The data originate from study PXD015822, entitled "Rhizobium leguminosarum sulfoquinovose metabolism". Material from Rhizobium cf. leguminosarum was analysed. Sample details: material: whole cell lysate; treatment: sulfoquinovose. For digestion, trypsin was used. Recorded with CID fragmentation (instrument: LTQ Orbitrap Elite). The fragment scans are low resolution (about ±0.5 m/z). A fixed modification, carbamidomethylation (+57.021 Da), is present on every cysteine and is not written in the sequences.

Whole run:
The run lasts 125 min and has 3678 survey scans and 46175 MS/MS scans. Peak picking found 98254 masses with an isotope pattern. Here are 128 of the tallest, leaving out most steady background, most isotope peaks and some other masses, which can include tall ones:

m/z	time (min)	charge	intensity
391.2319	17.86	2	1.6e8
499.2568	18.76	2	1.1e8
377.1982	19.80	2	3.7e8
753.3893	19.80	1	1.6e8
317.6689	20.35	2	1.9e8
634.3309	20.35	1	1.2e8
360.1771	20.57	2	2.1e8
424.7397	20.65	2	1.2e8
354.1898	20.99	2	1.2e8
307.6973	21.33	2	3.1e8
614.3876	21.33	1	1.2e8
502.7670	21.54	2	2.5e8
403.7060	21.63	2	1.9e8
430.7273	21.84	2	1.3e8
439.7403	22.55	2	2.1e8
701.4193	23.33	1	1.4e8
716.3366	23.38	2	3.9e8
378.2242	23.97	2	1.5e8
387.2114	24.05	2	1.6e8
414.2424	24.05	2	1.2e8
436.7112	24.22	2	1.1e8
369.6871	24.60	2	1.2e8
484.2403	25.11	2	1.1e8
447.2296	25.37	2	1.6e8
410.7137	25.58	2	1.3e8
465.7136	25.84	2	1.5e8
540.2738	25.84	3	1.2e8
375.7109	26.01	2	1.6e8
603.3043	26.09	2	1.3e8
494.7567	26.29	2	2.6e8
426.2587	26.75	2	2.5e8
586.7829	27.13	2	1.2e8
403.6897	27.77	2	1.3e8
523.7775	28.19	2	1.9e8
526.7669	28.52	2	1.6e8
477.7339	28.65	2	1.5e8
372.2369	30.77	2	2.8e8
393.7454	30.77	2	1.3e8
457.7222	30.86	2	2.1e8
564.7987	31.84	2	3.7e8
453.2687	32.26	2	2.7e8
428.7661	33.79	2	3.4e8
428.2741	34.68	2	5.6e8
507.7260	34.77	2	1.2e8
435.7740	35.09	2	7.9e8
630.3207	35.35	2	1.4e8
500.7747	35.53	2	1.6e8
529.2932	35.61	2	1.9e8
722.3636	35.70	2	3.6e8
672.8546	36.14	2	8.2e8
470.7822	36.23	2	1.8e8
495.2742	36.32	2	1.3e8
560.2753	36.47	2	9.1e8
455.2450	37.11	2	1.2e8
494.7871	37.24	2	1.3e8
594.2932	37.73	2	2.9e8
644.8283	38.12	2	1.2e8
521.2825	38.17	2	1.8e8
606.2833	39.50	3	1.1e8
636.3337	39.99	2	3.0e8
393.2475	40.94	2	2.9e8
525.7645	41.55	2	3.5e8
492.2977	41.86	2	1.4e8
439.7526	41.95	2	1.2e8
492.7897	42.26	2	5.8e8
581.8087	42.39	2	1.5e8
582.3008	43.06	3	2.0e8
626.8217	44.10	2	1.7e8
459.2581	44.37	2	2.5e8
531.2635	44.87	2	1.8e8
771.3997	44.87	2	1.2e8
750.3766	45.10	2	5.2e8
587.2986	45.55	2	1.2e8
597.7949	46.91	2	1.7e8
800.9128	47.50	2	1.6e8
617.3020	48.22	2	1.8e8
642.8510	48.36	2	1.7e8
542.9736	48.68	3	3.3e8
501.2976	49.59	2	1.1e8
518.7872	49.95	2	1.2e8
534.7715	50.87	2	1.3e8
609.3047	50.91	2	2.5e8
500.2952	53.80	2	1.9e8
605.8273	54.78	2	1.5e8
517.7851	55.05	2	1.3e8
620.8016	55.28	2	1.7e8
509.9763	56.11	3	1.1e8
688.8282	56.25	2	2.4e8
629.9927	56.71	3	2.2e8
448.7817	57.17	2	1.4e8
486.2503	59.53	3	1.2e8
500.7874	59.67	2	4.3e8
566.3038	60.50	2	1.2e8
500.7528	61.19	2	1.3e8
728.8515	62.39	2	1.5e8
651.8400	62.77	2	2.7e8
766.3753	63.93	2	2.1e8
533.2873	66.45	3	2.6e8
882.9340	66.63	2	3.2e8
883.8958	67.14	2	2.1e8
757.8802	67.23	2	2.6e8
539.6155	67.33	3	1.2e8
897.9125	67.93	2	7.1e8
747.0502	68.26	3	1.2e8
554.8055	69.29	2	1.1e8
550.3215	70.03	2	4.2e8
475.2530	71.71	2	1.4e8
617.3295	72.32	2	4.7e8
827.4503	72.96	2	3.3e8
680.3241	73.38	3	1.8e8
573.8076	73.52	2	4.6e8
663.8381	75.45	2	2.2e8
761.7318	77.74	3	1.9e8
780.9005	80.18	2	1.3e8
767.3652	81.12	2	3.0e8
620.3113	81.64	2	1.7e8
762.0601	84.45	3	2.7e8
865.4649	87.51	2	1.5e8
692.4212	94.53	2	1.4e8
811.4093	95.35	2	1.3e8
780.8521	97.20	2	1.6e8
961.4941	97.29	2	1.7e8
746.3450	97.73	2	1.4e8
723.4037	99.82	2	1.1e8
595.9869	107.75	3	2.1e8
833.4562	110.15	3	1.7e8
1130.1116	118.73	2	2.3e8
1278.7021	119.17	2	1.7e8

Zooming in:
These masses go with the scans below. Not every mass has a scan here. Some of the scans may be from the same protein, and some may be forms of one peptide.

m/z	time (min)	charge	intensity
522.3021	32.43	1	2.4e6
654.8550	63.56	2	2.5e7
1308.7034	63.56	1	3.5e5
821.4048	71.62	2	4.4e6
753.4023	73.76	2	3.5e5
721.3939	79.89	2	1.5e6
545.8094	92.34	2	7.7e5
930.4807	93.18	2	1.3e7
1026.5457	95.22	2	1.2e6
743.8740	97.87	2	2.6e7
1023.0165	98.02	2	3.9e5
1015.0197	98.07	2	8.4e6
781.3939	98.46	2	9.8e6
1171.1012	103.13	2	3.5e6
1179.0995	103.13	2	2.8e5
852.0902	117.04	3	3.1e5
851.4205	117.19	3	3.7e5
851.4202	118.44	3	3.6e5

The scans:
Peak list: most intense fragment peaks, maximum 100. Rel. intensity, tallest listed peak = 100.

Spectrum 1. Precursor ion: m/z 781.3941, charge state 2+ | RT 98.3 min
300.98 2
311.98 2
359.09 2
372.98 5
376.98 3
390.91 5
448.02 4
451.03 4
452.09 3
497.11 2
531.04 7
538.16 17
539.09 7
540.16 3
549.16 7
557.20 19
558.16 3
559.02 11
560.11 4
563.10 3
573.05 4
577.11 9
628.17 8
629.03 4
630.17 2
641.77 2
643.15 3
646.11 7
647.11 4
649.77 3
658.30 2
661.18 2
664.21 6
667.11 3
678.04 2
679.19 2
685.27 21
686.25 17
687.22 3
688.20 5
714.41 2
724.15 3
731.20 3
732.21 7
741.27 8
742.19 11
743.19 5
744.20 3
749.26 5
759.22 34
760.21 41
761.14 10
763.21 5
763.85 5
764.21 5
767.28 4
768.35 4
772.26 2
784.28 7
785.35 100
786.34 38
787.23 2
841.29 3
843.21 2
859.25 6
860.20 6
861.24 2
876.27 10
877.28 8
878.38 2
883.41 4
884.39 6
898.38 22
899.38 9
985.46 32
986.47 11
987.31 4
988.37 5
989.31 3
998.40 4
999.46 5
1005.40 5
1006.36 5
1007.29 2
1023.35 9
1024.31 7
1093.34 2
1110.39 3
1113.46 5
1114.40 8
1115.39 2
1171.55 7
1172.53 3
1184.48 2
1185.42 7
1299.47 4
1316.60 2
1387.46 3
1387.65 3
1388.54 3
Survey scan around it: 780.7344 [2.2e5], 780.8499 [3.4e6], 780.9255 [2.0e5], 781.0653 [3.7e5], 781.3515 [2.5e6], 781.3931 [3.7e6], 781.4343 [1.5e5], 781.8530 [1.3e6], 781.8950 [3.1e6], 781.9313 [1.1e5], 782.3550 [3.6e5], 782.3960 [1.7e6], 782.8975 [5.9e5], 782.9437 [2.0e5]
Top candidate: EFNWSLPMPTIAR
How sure: 99%
From: 6-phosphogluconate dehydrogenase, decarboxylating (gndA, A0A7Y2W7N8, Rhizobium laguerreae)
Explained peaks:
| m/z | ion |
|---|---|
| 785.35 | y_7 |
| 760.21 | b_6-NH3 |
| 786.34 | y_7 isotope |
| 759.22 | b_6-H2O |
| 985.46 | y_9 |
| 898.38 | y_8 |
| 557.20 | y_5 |
| 986.47 | y_9 isotope |
| 559.02 | b_4-H2O |
| 761.14 | b_6-NH3 isotope |
| 899.38 | y_8 isotope |
| 577.11 | b_4 |
| 646.11 | b_5-H2O |
| 1171.55 | y_10 |
| 549.16 | a_4 |
| 1185.42 | b_10-H2O |
| 664.21 | b_5 |
| 372.98 | b_3-H2O |
| 1005.40 | b_8 |
| 749.26 | a_6 |
| 688.20 | y_6 |
| 988.37 | b_8-NH3 |
| 767.28 | y_7-H2O |
| 1299.47 | b_11-NH3 |
| 989.31 | b_8-NH3 isotope |
| 1172.53 | y_10 isotope |
| 1387.46 | b_12 |
| 558.16 | y_5 isotope |
| 1316.60 | b_11 |
| 359.09 | y_3 |

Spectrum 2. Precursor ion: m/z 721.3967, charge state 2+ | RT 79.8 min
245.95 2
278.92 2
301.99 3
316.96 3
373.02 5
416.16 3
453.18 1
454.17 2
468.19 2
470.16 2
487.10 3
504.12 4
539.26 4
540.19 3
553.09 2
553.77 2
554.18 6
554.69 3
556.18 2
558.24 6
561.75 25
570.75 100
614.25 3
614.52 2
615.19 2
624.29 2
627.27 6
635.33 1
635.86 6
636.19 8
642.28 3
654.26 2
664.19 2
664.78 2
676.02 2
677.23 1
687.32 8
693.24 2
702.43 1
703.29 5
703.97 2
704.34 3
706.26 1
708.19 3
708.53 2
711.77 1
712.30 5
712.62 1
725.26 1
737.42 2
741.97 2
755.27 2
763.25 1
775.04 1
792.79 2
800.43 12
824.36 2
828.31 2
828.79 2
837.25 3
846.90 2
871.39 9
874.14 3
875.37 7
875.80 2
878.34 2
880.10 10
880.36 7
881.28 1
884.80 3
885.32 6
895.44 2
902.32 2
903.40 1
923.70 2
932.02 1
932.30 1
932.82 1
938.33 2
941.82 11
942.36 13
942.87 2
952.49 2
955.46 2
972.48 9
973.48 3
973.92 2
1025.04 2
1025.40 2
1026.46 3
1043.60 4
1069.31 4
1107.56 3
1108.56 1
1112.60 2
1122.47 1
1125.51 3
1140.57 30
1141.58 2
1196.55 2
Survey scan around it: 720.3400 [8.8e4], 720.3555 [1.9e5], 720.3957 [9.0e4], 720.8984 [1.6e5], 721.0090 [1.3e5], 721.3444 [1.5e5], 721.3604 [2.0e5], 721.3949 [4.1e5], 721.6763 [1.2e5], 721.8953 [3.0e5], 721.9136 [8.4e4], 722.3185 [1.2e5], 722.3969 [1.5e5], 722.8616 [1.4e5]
Top candidate: MGIPATAIEAAVAAR
How sure: 99%
From: 6-phosphogluconate dehydrogenase, decarboxylating (gndA, A0A7Y2W7N8, Rhizobium laguerreae)
Explained peaks:
| m/z | ion |
|---|---|
| 570.75 | y_12 2+ |
| 1140.57 | y_12 |
| 561.75 | y_12-H2O 2+ |
| 800.43 | y_8 |
| 972.48 | y_10 |
| 871.39 | y_9 |
| 687.32 | y_7 |
| 558.24 | y_6 |
| 627.27 | y_13 2+ |
| 712.30 | prec-H2O 2+ |
| 1043.60 | y_11 |
| 416.16 | y_4 |
| 1125.51 | b_12 |
| 973.48 | y_10 isotope |
| 1107.56 | b_12-H2O |
| 642.28 | b_7 |
| 614.25 | a_7 |
| 301.99 | b_3 |
| 1196.55 | b_13 |
| 1141.58 | y_12 isotope |
| 1108.56 | b_12-H2O isotope |

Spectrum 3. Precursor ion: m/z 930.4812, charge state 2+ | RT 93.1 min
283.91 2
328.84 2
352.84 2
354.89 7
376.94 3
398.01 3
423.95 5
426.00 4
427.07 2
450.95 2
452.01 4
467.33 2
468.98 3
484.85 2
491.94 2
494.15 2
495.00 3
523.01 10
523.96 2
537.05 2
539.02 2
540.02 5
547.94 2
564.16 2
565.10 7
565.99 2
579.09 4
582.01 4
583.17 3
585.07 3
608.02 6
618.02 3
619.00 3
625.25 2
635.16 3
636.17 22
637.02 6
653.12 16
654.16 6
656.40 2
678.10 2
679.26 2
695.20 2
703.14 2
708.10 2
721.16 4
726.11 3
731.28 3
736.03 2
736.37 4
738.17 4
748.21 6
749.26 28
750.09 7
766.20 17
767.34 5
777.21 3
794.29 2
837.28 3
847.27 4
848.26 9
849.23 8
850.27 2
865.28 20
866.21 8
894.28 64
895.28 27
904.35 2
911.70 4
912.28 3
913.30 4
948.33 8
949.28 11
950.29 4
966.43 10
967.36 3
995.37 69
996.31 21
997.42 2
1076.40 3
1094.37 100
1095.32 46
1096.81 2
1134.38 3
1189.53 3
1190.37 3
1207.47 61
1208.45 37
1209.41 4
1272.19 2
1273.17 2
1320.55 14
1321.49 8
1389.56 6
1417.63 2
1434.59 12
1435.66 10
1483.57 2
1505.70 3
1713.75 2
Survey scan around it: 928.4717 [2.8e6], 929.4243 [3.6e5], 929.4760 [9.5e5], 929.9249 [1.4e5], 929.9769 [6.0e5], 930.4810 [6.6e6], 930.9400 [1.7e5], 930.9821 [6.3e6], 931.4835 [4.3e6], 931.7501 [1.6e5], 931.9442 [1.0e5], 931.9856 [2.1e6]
Top candidate: APDAANLIVTPAFSDMVK
How sure: 99%
From: 6-phosphogluconate dehydrogenase, decarboxylating (gndA, A0A7Y2W7N8, Rhizobium laguerreae)
Explained peaks:
| m/z | ion |
|---|---|
| 1094.37 | y_10 |
| 995.37 | y_9 |
| 894.28 | y_8 |
| 1207.47 | y_11 |
| 1095.32 | y_10 isotope |
| 1208.45 | y_11 isotope |
| 749.26 | b_8-NH3 |
| 895.28 | y_8 isotope |
| 636.17 | b_7-NH3 |
| 996.31 | y_9 isotope |
| 865.28 | b_9 |
| 766.20 | b_8 |
| 653.12 | b_7 |
| 1320.55 | y_12 |
| 1434.59 | y_13 |
| 949.28 | b_10-NH3 |
| 523.01 | b_6-NH3 |
| 966.43 | b_10 |
| 1435.66 | y_13 isotope |
| 848.26 | b_9-NH3 |
| 866.21 | b_9 isotope |
| 948.33 | b_10-H2O |
| 1321.49 | y_12 isotope |
| 750.09 | b_8-NH3 isotope |
| 354.89 | b_4 |
| 654.16 | b_7 isotope |
| 637.02 | b_7-NH3 isotope |
| 748.21 | b_8-H2O |
| 767.34 | b_8 isotope |
| 540.02 | b_6 |
| 579.09 | y_5 |
| 847.27 | b_9-H2O |
| 738.17 | a_8 |
| 426.00 | b_5 |
| 950.29 | b_10-NH3 isotope |
| 967.36 | b_10 isotope |
| 1505.70 | y_14 |
| 635.16 | b_7-H2O |
| 398.01 | a_5 |
| 1189.53 | y_11-H2O |
| 1134.38 | b_12 |
| 1076.40 | y_10-H2O |
| 376.94 | y_3 |
| 726.11 | y_6 |
| 625.25 | a_7 |
| 283.91 | b_3 |
| 1483.57 | b_15 |
| 523.96 | b_6-NH3 isotope |
| 708.10 | y_6-H2O |
| 1713.75 | b_17 |

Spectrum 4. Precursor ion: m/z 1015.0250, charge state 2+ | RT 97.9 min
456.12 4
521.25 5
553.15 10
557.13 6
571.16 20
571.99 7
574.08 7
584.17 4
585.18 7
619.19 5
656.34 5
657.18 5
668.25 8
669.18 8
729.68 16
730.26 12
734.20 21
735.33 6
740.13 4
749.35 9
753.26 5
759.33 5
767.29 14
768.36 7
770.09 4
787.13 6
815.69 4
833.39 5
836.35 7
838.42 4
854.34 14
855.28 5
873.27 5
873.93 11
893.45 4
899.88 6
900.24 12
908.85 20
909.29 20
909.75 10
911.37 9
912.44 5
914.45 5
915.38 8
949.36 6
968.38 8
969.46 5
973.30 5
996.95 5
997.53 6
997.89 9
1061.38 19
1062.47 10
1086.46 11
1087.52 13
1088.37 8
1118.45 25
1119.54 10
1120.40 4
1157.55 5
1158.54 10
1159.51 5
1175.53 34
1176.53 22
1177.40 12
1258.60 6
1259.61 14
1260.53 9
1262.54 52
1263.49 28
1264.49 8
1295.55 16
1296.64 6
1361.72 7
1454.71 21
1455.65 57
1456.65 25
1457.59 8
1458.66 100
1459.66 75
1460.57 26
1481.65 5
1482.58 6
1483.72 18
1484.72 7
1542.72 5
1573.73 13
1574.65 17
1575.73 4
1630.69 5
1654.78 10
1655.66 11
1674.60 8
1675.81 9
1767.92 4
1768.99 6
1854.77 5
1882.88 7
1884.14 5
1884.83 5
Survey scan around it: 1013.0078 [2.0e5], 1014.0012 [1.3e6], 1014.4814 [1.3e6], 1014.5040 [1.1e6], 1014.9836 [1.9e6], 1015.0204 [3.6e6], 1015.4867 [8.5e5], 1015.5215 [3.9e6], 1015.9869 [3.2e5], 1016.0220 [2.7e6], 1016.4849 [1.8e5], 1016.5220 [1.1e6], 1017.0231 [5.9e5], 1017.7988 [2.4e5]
Top candidate: VLAATDPVSGGPMVDMILDK
How sure: 90%
From: 6-phosphogluconate dehydrogenase, decarboxylating (gndA, A0A7Y2W7N8, Rhizobium laguerreae)
Explained peaks:
| m/z | ion |
|---|---|
| 1458.66 | y_14 |
| 1459.66 | y_14 isotope |
| 1262.54 | y_12 |
| 1175.53 | y_11 |
| 1263.49 | y_12 isotope |
| 1118.45 | y_10 |
| 1176.53 | y_11 isotope |
| 734.20 | y_6 |
| 571.16 | b_6 |
| 908.85 | y_18 2+ |
| 1061.38 | y_9 |
| 729.68 | y_14 2+ |
| 1295.55 | b_14 |
| 767.29 | b_8 |
| 854.34 | b_9 |
| 1573.73 | y_15 |
| 1655.66 | b_17 isotope |
| 1654.78 | b_17 |
| 553.15 | b_6-H2O |
| 1119.54 | y_10 isotope |
| 1062.47 | y_9 isotope |
| 1158.54 | y_11-NH3 |
| 911.37 | b_10 |
| 749.35 | b_8-H2O |
| 968.38 | b_11 |
| 668.25 | b_7 |
| 768.36 | b_8 isotope |
| 1882.88 | b_19 |
| 1361.72 | y_13 |
| 836.35 | b_9-H2O |
| 571.99 | b_6 isotope |
| 1296.64 | b_14 isotope |
| 735.33 | y_6 isotope |
| 1159.51 | y_11-NH3 isotope |
| 619.19 | y_5 |
| 1157.55 | y_11-H2O |
| 969.46 | b_11 isotope |
| 855.28 | b_9 isotope |
| 912.44 | b_10 isotope |
| 833.39 | y_7 |
| 873.27 | y_17 2+ |
| 1767.92 | b_18 |
| 456.12 | b_5 |
| 893.45 | b_10-H2O |

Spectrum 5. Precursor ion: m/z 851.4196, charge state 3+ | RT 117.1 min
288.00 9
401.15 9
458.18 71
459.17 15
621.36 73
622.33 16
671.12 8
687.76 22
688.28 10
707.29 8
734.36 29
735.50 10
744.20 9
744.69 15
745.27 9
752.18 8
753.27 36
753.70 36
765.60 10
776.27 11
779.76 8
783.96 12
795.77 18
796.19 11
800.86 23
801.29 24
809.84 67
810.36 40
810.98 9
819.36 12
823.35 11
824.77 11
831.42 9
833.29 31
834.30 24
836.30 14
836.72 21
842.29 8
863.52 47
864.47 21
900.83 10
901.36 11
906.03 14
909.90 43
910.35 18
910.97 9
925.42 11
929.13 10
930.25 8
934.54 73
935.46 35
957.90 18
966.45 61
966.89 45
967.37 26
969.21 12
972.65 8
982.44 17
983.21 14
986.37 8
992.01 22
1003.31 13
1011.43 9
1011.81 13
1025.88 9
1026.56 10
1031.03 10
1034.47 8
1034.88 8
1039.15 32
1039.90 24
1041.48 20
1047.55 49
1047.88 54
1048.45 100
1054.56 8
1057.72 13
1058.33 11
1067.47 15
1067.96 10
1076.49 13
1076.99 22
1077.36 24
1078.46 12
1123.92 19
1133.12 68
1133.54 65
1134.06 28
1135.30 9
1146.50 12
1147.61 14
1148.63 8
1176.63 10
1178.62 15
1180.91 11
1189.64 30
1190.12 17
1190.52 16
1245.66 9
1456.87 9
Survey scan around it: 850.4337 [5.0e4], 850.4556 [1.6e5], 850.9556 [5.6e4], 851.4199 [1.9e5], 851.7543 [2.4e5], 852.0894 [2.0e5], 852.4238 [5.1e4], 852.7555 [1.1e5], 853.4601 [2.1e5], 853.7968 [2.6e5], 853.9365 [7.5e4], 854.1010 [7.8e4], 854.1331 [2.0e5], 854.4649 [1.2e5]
Top candidate: TIHN(deam)GIEYADMQMIAEIYGILR
How sure: 85%
Next best: TIHNGIEYADMQ(deam)MIAEIYGILR (10%)
From: 6-phosphogluconate dehydrogenase, decarboxylating (gndA, A0A7Y2W7N8, Rhizobium laguerreae)
Explained peaks (first sequence):
| m/z | ion |
|---|---|
| 1048.45 | b_18 2+ |
| 934.54 | y_8 |
| 621.36 | y_5 |
| 458.18 | y_4 |
| 1133.12 | b_20 2+ |
| 809.84 | b_14 2+ |
| 966.45 | b_17 2+ |
| 1047.55 | y_9 |
| 863.52 | y_7 |
| 909.90 | b_16 2+ |
| 753.27 | b_13 2+ |
| 935.46 | y_8 isotope |
| 1039.15 | b_18-H2O 2+ |
| 1189.64 | b_21 2+ |
| 734.36 | y_6 |
| 687.76 | b_12 2+ |
| 864.47 | y_7 isotope |
| 982.44 | b_9-H2O |
| 622.33 | y_5 isotope |
| 1178.62 | y_10 |
| 459.17 | y_4 isotope |
| 1076.49 | b_19 2+ |
| 735.50 | y_6 isotope |
| 288.00 | y_2 |
| 401.15 | y_3 |

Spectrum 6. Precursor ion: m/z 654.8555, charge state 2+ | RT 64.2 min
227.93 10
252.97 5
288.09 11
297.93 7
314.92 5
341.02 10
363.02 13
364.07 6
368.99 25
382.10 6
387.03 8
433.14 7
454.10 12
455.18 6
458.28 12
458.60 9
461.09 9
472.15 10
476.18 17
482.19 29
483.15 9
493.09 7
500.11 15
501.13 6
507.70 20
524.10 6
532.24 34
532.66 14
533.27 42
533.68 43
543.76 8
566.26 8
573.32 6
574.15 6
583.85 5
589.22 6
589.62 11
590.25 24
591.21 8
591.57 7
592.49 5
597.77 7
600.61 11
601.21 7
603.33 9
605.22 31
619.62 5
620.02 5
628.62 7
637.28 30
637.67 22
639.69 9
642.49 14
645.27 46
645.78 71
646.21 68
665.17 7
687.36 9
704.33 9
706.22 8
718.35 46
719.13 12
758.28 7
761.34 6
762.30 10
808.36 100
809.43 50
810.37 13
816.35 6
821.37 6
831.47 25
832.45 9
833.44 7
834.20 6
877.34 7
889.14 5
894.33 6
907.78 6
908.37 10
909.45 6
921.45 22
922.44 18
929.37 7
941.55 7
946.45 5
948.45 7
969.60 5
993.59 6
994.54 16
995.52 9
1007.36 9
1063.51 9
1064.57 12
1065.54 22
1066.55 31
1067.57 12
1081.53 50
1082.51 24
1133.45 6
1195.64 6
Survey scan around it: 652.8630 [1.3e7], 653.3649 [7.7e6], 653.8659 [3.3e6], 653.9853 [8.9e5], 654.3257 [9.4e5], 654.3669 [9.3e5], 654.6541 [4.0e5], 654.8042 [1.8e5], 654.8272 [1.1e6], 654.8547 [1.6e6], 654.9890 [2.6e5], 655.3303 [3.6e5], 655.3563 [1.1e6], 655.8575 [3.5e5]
Top candidate: LNSYLIEISEK
How sure: 99%
From: 6-phosphogluconate dehydrogenase, decarboxylating (gndA, A0A7Y2W7N8, Rhizobium laguerreae)
Explained peaks:
| m/z | ion |
|---|---|
| 645.78 | prec-H2O 2+ |
| 1081.53 | y_9 |
| 718.35 | y_6 |
| 605.22 | y_5 |
| 831.47 | y_7 |
| 1082.51 | y_9 isotope |
| 476.18 | y_4 |
| 994.54 | y_8 |
| 363.02 | y_3 |
| 687.36 | b_6-NH3 |
| 704.33 | b_6 |
| 995.52 | y_8 isotope |
| 1063.51 | y_9-H2O |
| 461.09 | b_4-NH3 |
| 832.45 | y_7 isotope |
| 929.37 | b_8-NH3 |
| 833.44 | b_7 |
| 574.15 | b_5-NH3 |
| 816.35 | b_7-NH3 |
| 573.32 | b_5-H2O |
| 1195.64 | y_10 |
| 946.45 | b_8 |

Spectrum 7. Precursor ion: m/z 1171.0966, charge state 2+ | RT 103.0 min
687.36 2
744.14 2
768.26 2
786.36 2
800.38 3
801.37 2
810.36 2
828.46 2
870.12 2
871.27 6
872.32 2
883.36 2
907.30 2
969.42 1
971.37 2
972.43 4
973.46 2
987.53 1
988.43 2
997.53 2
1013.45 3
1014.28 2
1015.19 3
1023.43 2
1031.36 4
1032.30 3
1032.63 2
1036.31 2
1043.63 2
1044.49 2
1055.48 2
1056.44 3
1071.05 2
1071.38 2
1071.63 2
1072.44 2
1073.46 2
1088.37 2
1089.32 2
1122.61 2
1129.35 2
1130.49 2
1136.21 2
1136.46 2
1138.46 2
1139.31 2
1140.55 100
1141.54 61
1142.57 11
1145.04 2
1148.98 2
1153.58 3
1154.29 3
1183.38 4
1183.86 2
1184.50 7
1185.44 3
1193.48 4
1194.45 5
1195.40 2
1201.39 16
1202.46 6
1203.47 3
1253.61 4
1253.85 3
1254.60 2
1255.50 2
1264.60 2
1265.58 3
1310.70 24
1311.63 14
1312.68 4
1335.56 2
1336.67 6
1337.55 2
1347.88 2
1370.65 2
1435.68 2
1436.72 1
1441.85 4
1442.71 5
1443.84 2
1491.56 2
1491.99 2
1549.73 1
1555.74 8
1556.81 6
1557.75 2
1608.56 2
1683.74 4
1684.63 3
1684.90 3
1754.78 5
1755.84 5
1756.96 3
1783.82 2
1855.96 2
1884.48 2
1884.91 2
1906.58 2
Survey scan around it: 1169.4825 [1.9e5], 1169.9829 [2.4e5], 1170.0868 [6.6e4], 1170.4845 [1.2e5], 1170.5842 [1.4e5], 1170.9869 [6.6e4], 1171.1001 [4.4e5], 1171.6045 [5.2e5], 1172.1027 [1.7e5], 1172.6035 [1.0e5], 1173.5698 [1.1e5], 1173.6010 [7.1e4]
Relative to scan 2, this peptide measures about 899.40 Da heavier. The peaks in common include scan 2's y_8, y_9, y_10 and y_12. Moved by the same mass: that scan's b_3 to 1201.39 (b_11 here).
Top candidate: WSAIEAQNMGIPATAIEAAVAAR
How sure: 99%
From: 6-phosphogluconate dehydrogenase, decarboxylating (gndA, A0A7Y2W7N8, Rhizobium laguerreae)
Explained peaks:
| m/z | ion |
|---|---|
| 1140.55 | y_12 |
| 1141.54 | y_12 isotope |
| 1310.70 | y_14 |
| 1201.39 | b_11 |
| 1311.63 | y_14 isotope |
| 1555.74 | y_16 |
| 1184.50 | b_11-NH3 |
| 1556.81 | y_16 isotope |
| 1202.46 | b_11 isotope |
| 871.27 | y_9 |
| 1754.78 | y_18 |
| 1183.38 | b_11-H2O |
| 1683.74 | y_17 |
| 1253.61 | y_13 |
| 972.43 | y_10 |
| 1031.36 | b_9 |
| 1185.44 | b_11-NH3 isotope |
| 1013.45 | b_9-H2O |
| 1684.63 | y_17 isotope |
| 800.38 | y_8 |
| 786.36 | b_7 |
| 883.36 | b_8-NH3 |
| 1071.38 | b_10-NH3 |
| 973.46 | y_10 isotope |

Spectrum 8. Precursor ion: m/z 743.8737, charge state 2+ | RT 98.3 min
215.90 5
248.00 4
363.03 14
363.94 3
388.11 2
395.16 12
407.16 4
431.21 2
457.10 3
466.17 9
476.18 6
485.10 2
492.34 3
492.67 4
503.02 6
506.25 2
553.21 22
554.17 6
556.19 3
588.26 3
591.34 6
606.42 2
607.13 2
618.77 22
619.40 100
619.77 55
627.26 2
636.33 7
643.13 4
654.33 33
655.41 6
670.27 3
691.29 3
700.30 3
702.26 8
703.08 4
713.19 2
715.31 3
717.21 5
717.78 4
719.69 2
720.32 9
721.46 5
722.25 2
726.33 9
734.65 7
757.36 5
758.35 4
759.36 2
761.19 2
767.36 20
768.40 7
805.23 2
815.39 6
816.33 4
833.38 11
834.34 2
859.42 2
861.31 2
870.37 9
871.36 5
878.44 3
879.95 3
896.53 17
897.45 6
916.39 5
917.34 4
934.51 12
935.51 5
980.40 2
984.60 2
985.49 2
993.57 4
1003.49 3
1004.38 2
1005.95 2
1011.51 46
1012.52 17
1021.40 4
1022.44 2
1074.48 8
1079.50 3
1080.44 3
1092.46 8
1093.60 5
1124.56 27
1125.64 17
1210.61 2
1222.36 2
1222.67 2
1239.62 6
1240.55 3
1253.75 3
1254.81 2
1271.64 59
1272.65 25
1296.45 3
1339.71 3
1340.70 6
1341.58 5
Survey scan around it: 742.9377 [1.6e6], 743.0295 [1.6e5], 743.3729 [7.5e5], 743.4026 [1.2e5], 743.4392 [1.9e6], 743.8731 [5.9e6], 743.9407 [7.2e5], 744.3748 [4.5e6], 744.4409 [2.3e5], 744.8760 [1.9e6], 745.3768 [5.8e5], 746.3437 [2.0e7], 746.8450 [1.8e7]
Top candidate: SQFLDEITSAFTK
How sure: 99%
From: 6-phosphogluconate dehydrogenase, decarboxylating (gndA, A0A7Y2W7N8, Rhizobium laguerreae)
Explained peaks:
| m/z | ion |
|---|---|
| 1271.64 | y_11 |
| 1011.51 | y_9 |
| 654.33 | y_6 |
| 1124.56 | y_10 |
| 1272.65 | y_11 isotope |
| 553.21 | y_5 |
| 767.36 | y_7 |
| 896.53 | y_8 |
| 1125.64 | y_10 isotope |
| 1012.52 | y_9 isotope |
| 363.03 | b_3 |
| 934.51 | b_8 |
| 395.16 | y_3 |
| 833.38 | b_7 |
| 466.17 | y_4 |
| 720.32 | b_6 |
| 1092.46 | b_10 |
| 1074.48 | b_10-H2O |
| 702.26 | b_6-H2O |
| 768.40 | y_7 isotope |
| 655.41 | y_6 isotope |
| 476.18 | b_4 |
| 815.39 | b_7-H2O |
| 1340.70 | b_12 |
| 554.17 | y_5 isotope |
| 591.34 | b_5 |
| 897.45 | y_8 isotope |
| 1239.62 | b_11 |
| 1093.60 | b_10 isotope |
| 721.46 | b_6 isotope |
| 916.39 | b_8-H2O |
| 1341.58 | b_12 isotope |
| 935.51 | b_8 isotope |
| 703.08 | b_6-H2O isotope |
| 1021.40 | b_9 |
| 1003.49 | b_9-H2O |
| 700.30 | y_12 2+ |
| 878.44 | y_8-H2O |
| 363.94 | b_3 isotope |
| 1240.55 | b_11 isotope |
| 834.34 | b_7 isotope |
| 506.25 | y_9 2+ |
| 1022.44 | b_9 isotope |

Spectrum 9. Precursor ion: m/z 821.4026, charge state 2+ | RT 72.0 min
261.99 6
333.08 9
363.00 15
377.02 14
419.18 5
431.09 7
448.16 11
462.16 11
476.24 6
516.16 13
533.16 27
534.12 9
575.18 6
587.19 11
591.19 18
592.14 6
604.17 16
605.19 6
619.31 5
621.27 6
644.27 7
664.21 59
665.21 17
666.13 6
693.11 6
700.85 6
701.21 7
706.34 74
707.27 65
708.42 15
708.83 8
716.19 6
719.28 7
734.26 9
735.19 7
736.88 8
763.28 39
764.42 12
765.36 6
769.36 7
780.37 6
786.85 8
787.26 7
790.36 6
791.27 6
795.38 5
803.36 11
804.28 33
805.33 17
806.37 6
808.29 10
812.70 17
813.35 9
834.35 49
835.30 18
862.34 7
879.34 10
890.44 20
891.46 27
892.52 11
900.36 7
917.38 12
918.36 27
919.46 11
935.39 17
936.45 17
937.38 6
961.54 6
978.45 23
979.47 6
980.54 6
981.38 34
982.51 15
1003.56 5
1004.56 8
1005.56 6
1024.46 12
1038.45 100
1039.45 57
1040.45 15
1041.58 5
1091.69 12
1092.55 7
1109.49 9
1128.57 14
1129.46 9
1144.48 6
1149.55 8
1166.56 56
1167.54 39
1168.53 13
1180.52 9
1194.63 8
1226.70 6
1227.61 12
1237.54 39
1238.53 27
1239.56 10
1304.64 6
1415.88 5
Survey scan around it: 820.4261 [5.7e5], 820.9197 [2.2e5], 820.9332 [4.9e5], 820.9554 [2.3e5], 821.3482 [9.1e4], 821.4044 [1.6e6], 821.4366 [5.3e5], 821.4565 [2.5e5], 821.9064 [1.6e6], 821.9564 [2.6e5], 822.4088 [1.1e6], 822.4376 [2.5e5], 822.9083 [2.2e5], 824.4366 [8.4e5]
Top candidate: IGAYAQGFAVMAEASR
How sure: 99%
From: 6-phosphogluconate dehydrogenase, decarboxylating (gndA, A0A7Y2W7N8, Rhizobium laguerreae)
Explained peaks:
| m/z | ion |
|---|---|
| 1038.45 | y_10 |
| 664.21 | y_6 |
| 1039.45 | y_10 isotope |
| 1166.56 | y_11 |
| 834.35 | y_8 |
| 1237.54 | y_12 |
| 763.28 | y_7 |
| 1167.54 | y_11 isotope |
| 981.38 | y_9 |
| 533.16 | y_5 |
| 1238.53 | y_12 isotope |
| 978.45 | b_10 |
| 835.30 | y_8 isotope |
| 665.21 | y_6 isotope |
| 604.17 | b_6 |
| 982.51 | y_9 isotope |
| 516.16 | y_5-NH3 |
| 764.42 | y_7 isotope |
| 462.16 | y_4 |
| 448.16 | a_5 |
| 587.19 | b_6-NH3 |
| 808.29 | b_8 |
| 879.34 | b_9 |
| 534.12 | y_5 isotope |
| 333.08 | y_3 |
| 1109.49 | b_11 |
| 1180.52 | b_12 |
| 644.27 | b_7-NH3 |
| 862.34 | b_9-NH3 |
| 261.99 | y_2 |
| 961.54 | b_10-NH3 |
| 700.85 | y_13 2+ |
| 780.37 | a_8 |
| 476.24 | b_5 |
| 605.19 | b_6 isotope |
| 791.27 | b_8-NH3 |
| 979.47 | b_10 isotope |
| 790.36 | b_8-H2O |
| 619.31 | y_12 2+ |

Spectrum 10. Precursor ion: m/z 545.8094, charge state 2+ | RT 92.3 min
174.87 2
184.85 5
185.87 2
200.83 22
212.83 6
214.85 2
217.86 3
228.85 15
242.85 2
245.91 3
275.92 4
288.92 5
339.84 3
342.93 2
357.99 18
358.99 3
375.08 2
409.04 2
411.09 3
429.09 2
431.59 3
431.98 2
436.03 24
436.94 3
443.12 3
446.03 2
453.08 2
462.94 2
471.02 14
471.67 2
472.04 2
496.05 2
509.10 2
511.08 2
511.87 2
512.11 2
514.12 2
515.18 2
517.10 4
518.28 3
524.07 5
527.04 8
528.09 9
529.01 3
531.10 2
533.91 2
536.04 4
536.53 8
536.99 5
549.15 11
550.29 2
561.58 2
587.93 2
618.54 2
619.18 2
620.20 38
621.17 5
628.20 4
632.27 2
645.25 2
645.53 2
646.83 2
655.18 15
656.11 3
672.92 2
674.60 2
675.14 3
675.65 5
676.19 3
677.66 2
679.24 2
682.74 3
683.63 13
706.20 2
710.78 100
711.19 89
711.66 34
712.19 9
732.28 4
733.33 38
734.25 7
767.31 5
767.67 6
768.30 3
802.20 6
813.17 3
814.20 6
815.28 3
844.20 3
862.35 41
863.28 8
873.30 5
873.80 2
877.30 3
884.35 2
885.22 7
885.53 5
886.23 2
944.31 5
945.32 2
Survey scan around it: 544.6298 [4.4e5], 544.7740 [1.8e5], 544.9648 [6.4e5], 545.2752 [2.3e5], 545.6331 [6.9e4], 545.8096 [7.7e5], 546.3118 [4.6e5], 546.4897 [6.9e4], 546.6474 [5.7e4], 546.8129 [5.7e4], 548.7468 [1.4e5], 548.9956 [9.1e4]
Top candidate: DLELALFAAK
How sure: 99%
From: 6-phosphogluconate dehydrogenase, decarboxylating (gndA, A0A7Y2W7N8, Rhizobium laguerreae)
Explained peaks:
| m/z | ion |
|---|---|
| 862.35 | y_8 |
| 733.33 | y_7 |
| 620.20 | y_6 |
| 436.03 | y_4 |
| 200.83 | a_2 or y_2-NH3 |
| 357.99 | b_3 |
| 655.18 | b_6 |
| 228.85 | b_2 |
| 471.02 | b_4 |
| 549.15 | y_5 |
| 536.53 | prec-H2O 2+ |
| 863.28 | y_8 isotope |
| 734.25 | y_7 isotope |
| 802.20 | b_7 |
| 288.92 | y_3 |
| 524.07 | b_5-H2O |
| 621.17 | y_6 isotope |
| 944.31 | b_9 |
| 873.30 | b_8 |
| 358.99 | b_3 isotope |
| 443.12 | a_4 |
| 656.11 | b_6 isotope |
| 436.94 | y_4 isotope |
| 453.08 | b_4-H2O |
| 550.29 | y_5 isotope |
| 514.12 | a_5 |
| 945.32 | b_9 isotope |

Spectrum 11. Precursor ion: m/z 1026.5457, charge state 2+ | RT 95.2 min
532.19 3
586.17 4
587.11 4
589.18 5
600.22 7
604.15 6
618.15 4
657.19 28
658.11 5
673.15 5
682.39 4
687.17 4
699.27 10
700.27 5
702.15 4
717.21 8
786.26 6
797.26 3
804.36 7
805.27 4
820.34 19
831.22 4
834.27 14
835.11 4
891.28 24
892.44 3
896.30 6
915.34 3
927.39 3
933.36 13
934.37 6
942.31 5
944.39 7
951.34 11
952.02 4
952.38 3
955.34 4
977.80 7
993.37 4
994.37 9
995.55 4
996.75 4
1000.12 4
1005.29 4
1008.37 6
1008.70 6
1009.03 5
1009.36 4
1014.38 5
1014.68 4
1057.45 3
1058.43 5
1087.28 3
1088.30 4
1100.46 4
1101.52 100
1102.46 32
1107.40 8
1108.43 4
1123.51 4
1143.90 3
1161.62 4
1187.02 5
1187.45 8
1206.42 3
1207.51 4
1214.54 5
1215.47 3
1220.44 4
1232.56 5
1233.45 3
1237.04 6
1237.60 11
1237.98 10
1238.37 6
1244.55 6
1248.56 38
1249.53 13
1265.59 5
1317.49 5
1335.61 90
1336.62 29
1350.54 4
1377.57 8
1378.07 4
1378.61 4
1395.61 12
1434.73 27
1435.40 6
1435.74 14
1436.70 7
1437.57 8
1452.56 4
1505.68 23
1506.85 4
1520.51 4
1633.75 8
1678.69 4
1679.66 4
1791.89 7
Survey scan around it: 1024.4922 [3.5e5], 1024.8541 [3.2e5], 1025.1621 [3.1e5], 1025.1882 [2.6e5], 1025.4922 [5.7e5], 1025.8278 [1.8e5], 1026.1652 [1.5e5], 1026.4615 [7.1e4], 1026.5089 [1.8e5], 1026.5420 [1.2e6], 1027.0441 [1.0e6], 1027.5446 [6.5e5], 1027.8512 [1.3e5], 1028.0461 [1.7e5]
Top candidate: IFGTQAVSFPIAYGPELNK
How sure: 99%
From: 6-phosphogluconate dehydrogenase, decarboxylating (gndA, A0A7Y2W7N8, Rhizobium laguerreae)
Explained peaks:
| m/z | ion |
|---|---|
| 1101.52 | y_10 |
| 1335.61 | y_12 |
| 1248.56 | y_11 |
| 1102.46 | y_10 isotope |
| 1336.62 | y_12 isotope |
| 657.19 | y_6 |
| 1434.73 | y_13 |
| 891.28 | y_8 |
| 1505.68 | y_14 |
| 820.34 | y_7 |
| 1249.53 | y_11 isotope |
| 933.36 | b_9-H2O |
| 1395.61 | b_13 |
| 951.34 | b_9 |
| 699.27 | b_7-H2O |
| 717.21 | b_7 |
| 1633.75 | y_15 |
| 1377.57 | b_13-H2O |
| 804.36 | b_8 |
| 786.26 | b_8-H2O |
| 1317.49 | y_12-H2O |
| 1214.54 | b_12-H2O |
| 658.11 | y_6 isotope |
| 1232.56 | b_12 |
| 805.27 | b_8 isotope |
| 1678.69 | b_16 |
| 1452.56 | b_14 |
| 1161.62 | b_11 |
| 1506.85 | y_14 isotope |
| 618.15 | b_6 |
| 1679.66 | b_16 isotope |
| 892.44 | y_8 isotope |
| 1233.45 | b_12 isotope |

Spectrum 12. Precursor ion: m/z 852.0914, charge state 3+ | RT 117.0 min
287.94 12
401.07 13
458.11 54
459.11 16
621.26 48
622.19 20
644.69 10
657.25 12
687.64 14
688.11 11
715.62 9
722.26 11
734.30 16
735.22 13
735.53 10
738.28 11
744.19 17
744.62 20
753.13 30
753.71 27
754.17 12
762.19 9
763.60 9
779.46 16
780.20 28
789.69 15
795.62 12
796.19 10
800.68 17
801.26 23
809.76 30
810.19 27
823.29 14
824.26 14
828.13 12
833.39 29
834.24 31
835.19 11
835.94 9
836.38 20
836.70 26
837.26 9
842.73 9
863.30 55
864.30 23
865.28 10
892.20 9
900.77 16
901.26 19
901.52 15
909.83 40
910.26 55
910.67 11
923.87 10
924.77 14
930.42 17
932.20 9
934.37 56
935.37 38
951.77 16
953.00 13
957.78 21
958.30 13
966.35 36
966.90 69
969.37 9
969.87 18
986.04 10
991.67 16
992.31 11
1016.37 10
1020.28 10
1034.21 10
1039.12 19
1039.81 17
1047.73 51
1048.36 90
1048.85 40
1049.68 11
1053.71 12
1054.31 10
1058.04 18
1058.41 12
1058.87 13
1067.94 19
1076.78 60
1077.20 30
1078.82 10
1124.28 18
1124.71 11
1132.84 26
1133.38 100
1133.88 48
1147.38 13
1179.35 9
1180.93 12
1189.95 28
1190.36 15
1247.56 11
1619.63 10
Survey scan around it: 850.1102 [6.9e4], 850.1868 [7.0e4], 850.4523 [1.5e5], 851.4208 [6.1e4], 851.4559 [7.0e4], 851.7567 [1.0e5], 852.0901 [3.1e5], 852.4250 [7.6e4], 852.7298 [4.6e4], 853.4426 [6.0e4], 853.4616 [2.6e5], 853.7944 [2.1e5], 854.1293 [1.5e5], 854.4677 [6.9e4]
Top candidate: TIHN(deam)GIEYADMQMIAEIYGILR via the M+2 peak
How sure: 85%
From: 6-phosphogluconate dehydrogenase, decarboxylating (gndA, A0A7Y2W7N8, Rhizobium laguerreae)
Explained peaks:
| m/z | ion |
|---|---|
| 1133.38 | b_20 2+ |
| 1048.36 | b_18 2+ |
| 966.90 | b_17 2+ |
| 1076.78 | b_19 2+ |
| 934.37 | y_8 |
| 910.26 | b_16 2+ |
| 863.30 | y_7 |
| 458.11 | y_4 |
| 621.26 | y_5 |
| 935.37 | y_8 isotope |
| 809.76 | b_14 2+ |
| 753.13 | b_13 2+ |
| 780.20 | y_20 3+ |
| 864.30 | y_7 isotope |
| 622.19 | y_5 isotope |
| 459.11 | y_4 isotope |
| 734.30 | y_6 |
| 687.64 | b_12 2+ |
| 958.30 | y_16 2+ |
| 401.07 | y_3 |
| 287.94 | y_2 |

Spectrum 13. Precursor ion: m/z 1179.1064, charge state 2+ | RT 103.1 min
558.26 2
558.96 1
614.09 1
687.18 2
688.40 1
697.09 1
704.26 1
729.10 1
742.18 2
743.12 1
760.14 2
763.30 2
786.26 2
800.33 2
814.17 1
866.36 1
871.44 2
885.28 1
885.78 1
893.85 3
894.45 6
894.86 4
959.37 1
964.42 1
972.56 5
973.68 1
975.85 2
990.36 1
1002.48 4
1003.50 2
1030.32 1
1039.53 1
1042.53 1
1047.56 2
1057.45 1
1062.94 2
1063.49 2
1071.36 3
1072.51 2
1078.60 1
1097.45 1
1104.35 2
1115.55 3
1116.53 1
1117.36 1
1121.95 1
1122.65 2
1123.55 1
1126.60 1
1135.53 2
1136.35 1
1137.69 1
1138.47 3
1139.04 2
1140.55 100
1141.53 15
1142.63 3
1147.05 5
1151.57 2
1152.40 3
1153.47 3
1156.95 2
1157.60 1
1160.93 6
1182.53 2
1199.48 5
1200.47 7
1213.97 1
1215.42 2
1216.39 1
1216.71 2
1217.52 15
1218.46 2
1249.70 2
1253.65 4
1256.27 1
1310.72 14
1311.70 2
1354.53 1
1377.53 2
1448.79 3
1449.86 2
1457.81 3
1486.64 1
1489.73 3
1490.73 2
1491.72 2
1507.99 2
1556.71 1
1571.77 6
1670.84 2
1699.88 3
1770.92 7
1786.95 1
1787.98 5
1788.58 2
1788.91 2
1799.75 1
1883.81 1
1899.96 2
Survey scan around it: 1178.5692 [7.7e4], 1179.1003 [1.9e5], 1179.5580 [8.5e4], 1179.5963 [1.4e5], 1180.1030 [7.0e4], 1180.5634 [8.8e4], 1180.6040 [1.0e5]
Compared with scan 7, the neutral mass is about 16.02 Da heavier. Shared peaks include scan 7's b_7, y_8, y_9, y_10, y_12, y_13 and y_14. Moved by the same mass: scan 7's b_11 to 1217.52, y_16 to 1571.77, y_17 to 1699.88, y_18 to 1770.92.
Top candidate: WSAIEAQNM(ox)GIPATAIEAAVAAR
How sure: 90%
From: 6-phosphogluconate dehydrogenase, decarboxylating (gndA, A0A7Y2W7N8, Rhizobium laguerreae)
Explained peaks:
| m/z | ion |
|---|---|
| 1140.55 | y_12 |
| 1217.52 | b_11 |
| 1141.53 | y_12 isotope |
| 1310.72 | y_14 |
| 1770.92 | y_18 |
| 1200.47 | b_11-NH3 |
| 1571.77 | y_16 |
| 1199.48 | b_11-H2O |
| 972.56 | y_10 |
| 1253.65 | y_13 |
| 1457.81 | y_15 |
| 1699.88 | y_17 |
| 558.26 | y_6 |
| 786.26 | b_7 |
| 800.33 | y_8 |
| 1218.46 | b_11 isotope |
| 1311.70 | y_14 isotope |
| 871.44 | y_9 |
| 973.68 | y_10 isotope |

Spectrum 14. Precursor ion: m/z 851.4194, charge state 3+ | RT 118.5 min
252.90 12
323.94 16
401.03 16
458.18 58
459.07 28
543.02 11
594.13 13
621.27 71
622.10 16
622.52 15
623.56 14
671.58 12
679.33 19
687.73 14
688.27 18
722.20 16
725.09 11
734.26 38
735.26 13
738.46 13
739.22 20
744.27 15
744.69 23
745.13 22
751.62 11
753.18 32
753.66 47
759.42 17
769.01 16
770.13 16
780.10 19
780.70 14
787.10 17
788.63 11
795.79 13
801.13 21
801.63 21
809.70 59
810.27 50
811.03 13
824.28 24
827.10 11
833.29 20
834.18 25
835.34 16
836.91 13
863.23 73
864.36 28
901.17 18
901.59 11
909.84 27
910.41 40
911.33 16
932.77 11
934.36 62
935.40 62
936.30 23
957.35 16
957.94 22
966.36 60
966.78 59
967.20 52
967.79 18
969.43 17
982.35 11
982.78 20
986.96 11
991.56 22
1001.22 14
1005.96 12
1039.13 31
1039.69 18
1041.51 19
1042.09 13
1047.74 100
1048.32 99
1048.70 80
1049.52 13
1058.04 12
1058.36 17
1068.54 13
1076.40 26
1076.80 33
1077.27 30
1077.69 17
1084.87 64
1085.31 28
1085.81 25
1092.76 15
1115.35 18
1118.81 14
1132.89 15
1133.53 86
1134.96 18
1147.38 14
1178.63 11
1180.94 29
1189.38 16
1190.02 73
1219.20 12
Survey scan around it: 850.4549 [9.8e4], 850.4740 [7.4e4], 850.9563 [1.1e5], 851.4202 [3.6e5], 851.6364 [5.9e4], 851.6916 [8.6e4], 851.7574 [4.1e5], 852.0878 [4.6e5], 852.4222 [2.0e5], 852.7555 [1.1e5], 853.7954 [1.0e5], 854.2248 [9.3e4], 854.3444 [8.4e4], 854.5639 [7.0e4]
The same precursor as scan 5. The peaks in common include that scan's b_21 2+, y_3, y_4, y_5, y_6, y_7, y_8 and y_10.
Top candidate: TIHN(deam)GIEYADMQMIAEIYGILR
How sure: 80%
From: 6-phosphogluconate dehydrogenase, decarboxylating (gndA, A0A7Y2W7N8, Rhizobium laguerreae), if the peptide is right
Explained peaks:
| m/z | ion |
|---|---|
| 1048.32 | b_18 2+ |
| 1133.53 | b_20 2+ |
| 1190.02 | b_21 2+ |
| 863.23 | y_7 |
| 621.27 | y_5 |
| 934.36 | y_8 |
| 966.36 | b_17 2+ |
| 809.70 | b_14 2+ |
| 458.18 | y_4 |
| 753.66 | b_13 2+ |
| 734.26 | y_6 |
| 1076.80 | b_19 2+ |
| 864.36 | y_7 isotope |
| 909.84 | b_16 2+ |
| 1115.35 | b_10 |
| 401.03 | y_3 |
| 622.10 | y_5 isotope |
| 687.73 | b_12 2+ |
| 735.26 | y_6 isotope |
| 982.35 | b_9-H2O |
| 1178.63 | y_10 |

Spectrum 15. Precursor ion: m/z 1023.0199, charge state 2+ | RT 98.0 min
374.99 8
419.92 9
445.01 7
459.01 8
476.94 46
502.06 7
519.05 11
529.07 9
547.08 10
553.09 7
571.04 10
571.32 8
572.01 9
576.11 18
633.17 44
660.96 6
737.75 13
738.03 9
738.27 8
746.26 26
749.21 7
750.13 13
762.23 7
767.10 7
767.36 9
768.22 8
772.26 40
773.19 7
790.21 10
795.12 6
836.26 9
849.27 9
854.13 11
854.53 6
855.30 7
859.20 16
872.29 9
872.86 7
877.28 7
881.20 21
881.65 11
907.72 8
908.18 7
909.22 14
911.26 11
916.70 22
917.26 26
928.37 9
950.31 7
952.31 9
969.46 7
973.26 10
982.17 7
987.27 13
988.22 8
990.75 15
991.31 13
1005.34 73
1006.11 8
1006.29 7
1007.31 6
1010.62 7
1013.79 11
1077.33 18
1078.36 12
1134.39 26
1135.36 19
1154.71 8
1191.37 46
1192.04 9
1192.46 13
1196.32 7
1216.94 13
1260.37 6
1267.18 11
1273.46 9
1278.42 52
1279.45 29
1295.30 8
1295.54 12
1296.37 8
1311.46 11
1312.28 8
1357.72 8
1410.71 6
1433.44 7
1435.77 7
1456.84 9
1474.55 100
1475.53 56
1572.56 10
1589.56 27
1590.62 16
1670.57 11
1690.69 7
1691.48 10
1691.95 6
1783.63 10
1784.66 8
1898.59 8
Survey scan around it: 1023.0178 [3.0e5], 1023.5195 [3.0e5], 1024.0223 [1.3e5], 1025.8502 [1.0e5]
Against scan 4, the neutral mass is about 15.99 Da heavier. Recurring here: that scan's b_6, b_8, b_10 and b_14. Moved by the same mass: that scan's b_17 to 1670.57, b_18 to 1783.63, y_6 to 750.13, y_7 to 849.27, y_9 to 1077.33.
Top candidate: VLAATDPVSGGPMVDM(ox)ILDK
How sure: 98%
From: 6-phosphogluconate dehydrogenase, decarboxylating (gndA, A0A7Y2W7N8, Rhizobium laguerreae)
Explained peaks:
| m/z | ion |
|---|---|
| 1474.55 | y_14 |
| 1475.53 | y_14 isotope |
| 1278.42 | y_12 |
| 1191.37 | y_11 |
| 1279.45 | y_12 isotope |
| 1589.56 | y_15 |
| 1134.39 | y_10 |
| 916.70 | y_18 2+ |
| 881.20 | y_17 2+ |
| 1135.36 | y_10 isotope |
| 1077.33 | y_9 |
| 1590.62 | y_15 isotope |
| 737.75 | y_14 2+ |
| 750.13 | y_6 |
| 1078.36 | y_9 isotope |
| 1295.54 | b_14 |
| 1013.79 | prec-H2O 2+ |
| 1670.57 | b_17 |
| 911.26 | b_10 |
| 1572.56 | y_15-NH3 |
| 973.26 | y_19 2+ |
| 1783.63 | b_18 |
| 571.04 | b_6 |
| 836.26 | b_9-H2O |
| 849.27 | y_7 |
| 767.36 | b_8 |
| 1784.66 | b_18 isotope |
| 374.99 | y_3 |
| 1296.37 | b_14 isotope |
| 950.31 | b_11-H2O |
| 1690.69 | y_16 |
| 1196.32 | b_13 |
| 749.21 | b_8-H2O |
| 553.09 | b_6-H2O |
| 1260.37 | y_12-H2O |
| 1410.71 | b_15 |
| 795.12 | y_15 2+ |

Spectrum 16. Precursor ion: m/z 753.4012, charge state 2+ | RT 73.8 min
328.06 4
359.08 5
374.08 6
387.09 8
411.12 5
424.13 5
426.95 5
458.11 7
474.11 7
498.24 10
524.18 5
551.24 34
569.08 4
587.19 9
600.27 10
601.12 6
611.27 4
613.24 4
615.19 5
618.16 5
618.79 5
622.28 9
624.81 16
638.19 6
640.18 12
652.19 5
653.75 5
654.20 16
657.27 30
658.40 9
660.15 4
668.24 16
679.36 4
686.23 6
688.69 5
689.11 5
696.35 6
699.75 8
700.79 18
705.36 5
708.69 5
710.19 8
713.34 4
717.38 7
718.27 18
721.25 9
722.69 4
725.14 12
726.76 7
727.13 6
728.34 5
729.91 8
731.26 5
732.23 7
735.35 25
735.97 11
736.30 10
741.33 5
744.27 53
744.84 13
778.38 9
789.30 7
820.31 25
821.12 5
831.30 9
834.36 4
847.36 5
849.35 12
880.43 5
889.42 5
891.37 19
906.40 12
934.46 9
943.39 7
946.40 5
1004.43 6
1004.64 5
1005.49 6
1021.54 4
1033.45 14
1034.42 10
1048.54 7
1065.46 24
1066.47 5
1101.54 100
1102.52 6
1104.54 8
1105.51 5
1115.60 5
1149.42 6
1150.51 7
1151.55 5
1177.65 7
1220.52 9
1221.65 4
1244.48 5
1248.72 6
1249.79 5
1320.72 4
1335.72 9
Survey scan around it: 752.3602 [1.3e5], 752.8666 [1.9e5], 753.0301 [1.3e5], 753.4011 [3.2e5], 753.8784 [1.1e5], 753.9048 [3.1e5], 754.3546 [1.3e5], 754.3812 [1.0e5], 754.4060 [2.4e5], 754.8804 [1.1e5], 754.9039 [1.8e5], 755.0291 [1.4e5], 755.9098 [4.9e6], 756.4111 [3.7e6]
Against scan 11, this peptide measures about 546.29 Da lighter. Shared peaks include that scan's y_6, y_7, y_8, y_10 and y_12. Shifted by that mass: scan 11's b_11 to 615.19 (b_6 here), b_12 to 686.23 (b_7 here), b_13 to 849.35 (b_8 here), b_14 to 906.40 (b_9 here).
Top candidate: AVSFPIAYGPELNK
How sure: 99%
From: 6-phosphogluconate dehydrogenase, decarboxylating (gndA, A0A7Y2W7N8, Rhizobium laguerreae)
Explained peaks:
| m/z | ion |
|---|---|
| 1101.54 | y_10 |
| 744.27 | prec-H2O 2+ |
| 551.24 | y_10 2+ |
| 657.27 | y_6 |
| 820.31 | y_7 |
| 891.37 | y_8 |
| 718.27 | y_13 2+ |
| 668.24 | y_12 2+ or b_7-H2O |
| 624.81 | y_11 2+ |
| 906.40 | b_9 |
| 849.35 | b_8 |
| 640.18 | y_6-NH3 |
| 600.27 | y_5 |
| 658.40 | y_6 isotope |
| 587.19 | a_6 |
| 1335.72 | y_12 |
| 831.30 | b_8-H2O |
| 1104.54 | a_11 |
| 387.09 | b_4-H2O |
| 474.11 | a_5 |
| 1004.43 | y_9 |
| 686.23 | b_7 |
| 1102.52 | y_10 isotope |
| 374.08 | y_3 |
| 615.19 | b_6 |
| 821.12 | y_7 isotope |

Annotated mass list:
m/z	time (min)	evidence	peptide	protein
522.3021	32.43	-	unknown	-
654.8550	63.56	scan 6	LNSYLIEISEK	gndA
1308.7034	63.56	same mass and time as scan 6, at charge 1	LNSYLIEISEK	gndA
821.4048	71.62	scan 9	IGAYAQGFAVMAEASR	gndA
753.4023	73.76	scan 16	AVSFPIAYGPELNK	gndA
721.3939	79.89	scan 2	MGIPATAIEAAVAAR	gndA
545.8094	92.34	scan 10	DLELALFAAK	gndA
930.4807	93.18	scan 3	APDAANLIVTPAFSDMVK	gndA
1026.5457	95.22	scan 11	IFGTQAVSFPIAYGPELNK	gndA
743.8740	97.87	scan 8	SQFLDEITSAFTK	gndA
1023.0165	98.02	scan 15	VLAATDPVSGGPMVDM(ox)ILDK	gndA
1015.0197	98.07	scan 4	VLAATDPVSGGPMVDMILDK	gndA
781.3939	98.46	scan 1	EFNWSLPMPTIAR	gndA
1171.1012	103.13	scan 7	WSAIEAQNMGIPATAIEAAVAAR	gndA
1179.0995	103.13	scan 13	WSAIEAQNM(ox)GIPATAIEAAVAAR	gndA
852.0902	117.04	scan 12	TIHN(deam)GIEYADMQMIAEIYGILR via the M+2 peak	gndA
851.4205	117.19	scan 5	TIHN(deam)GIEYADMQMIAEIYGILR (site uncertain)	gndA
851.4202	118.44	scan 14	TIHN(deam)GIEYADMQMIAEIYGILR (uncertain)	gndA, if the peptide is right

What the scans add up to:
- Scans 1, 2, 3, 4, 5, 6, 7, 8, 9, 10, 11, 12, 13, 15 and 16: 12 peptides of 6-phosphogluconate dehydrogenase, decarboxylating (gndA, A0A7Y2W7N8, Rhizobium laguerreae). These scans cover residues 185-206, 228-258, 267-289, 304-361 and 371-401 of its 476 residues. Scan 14 may belong here too.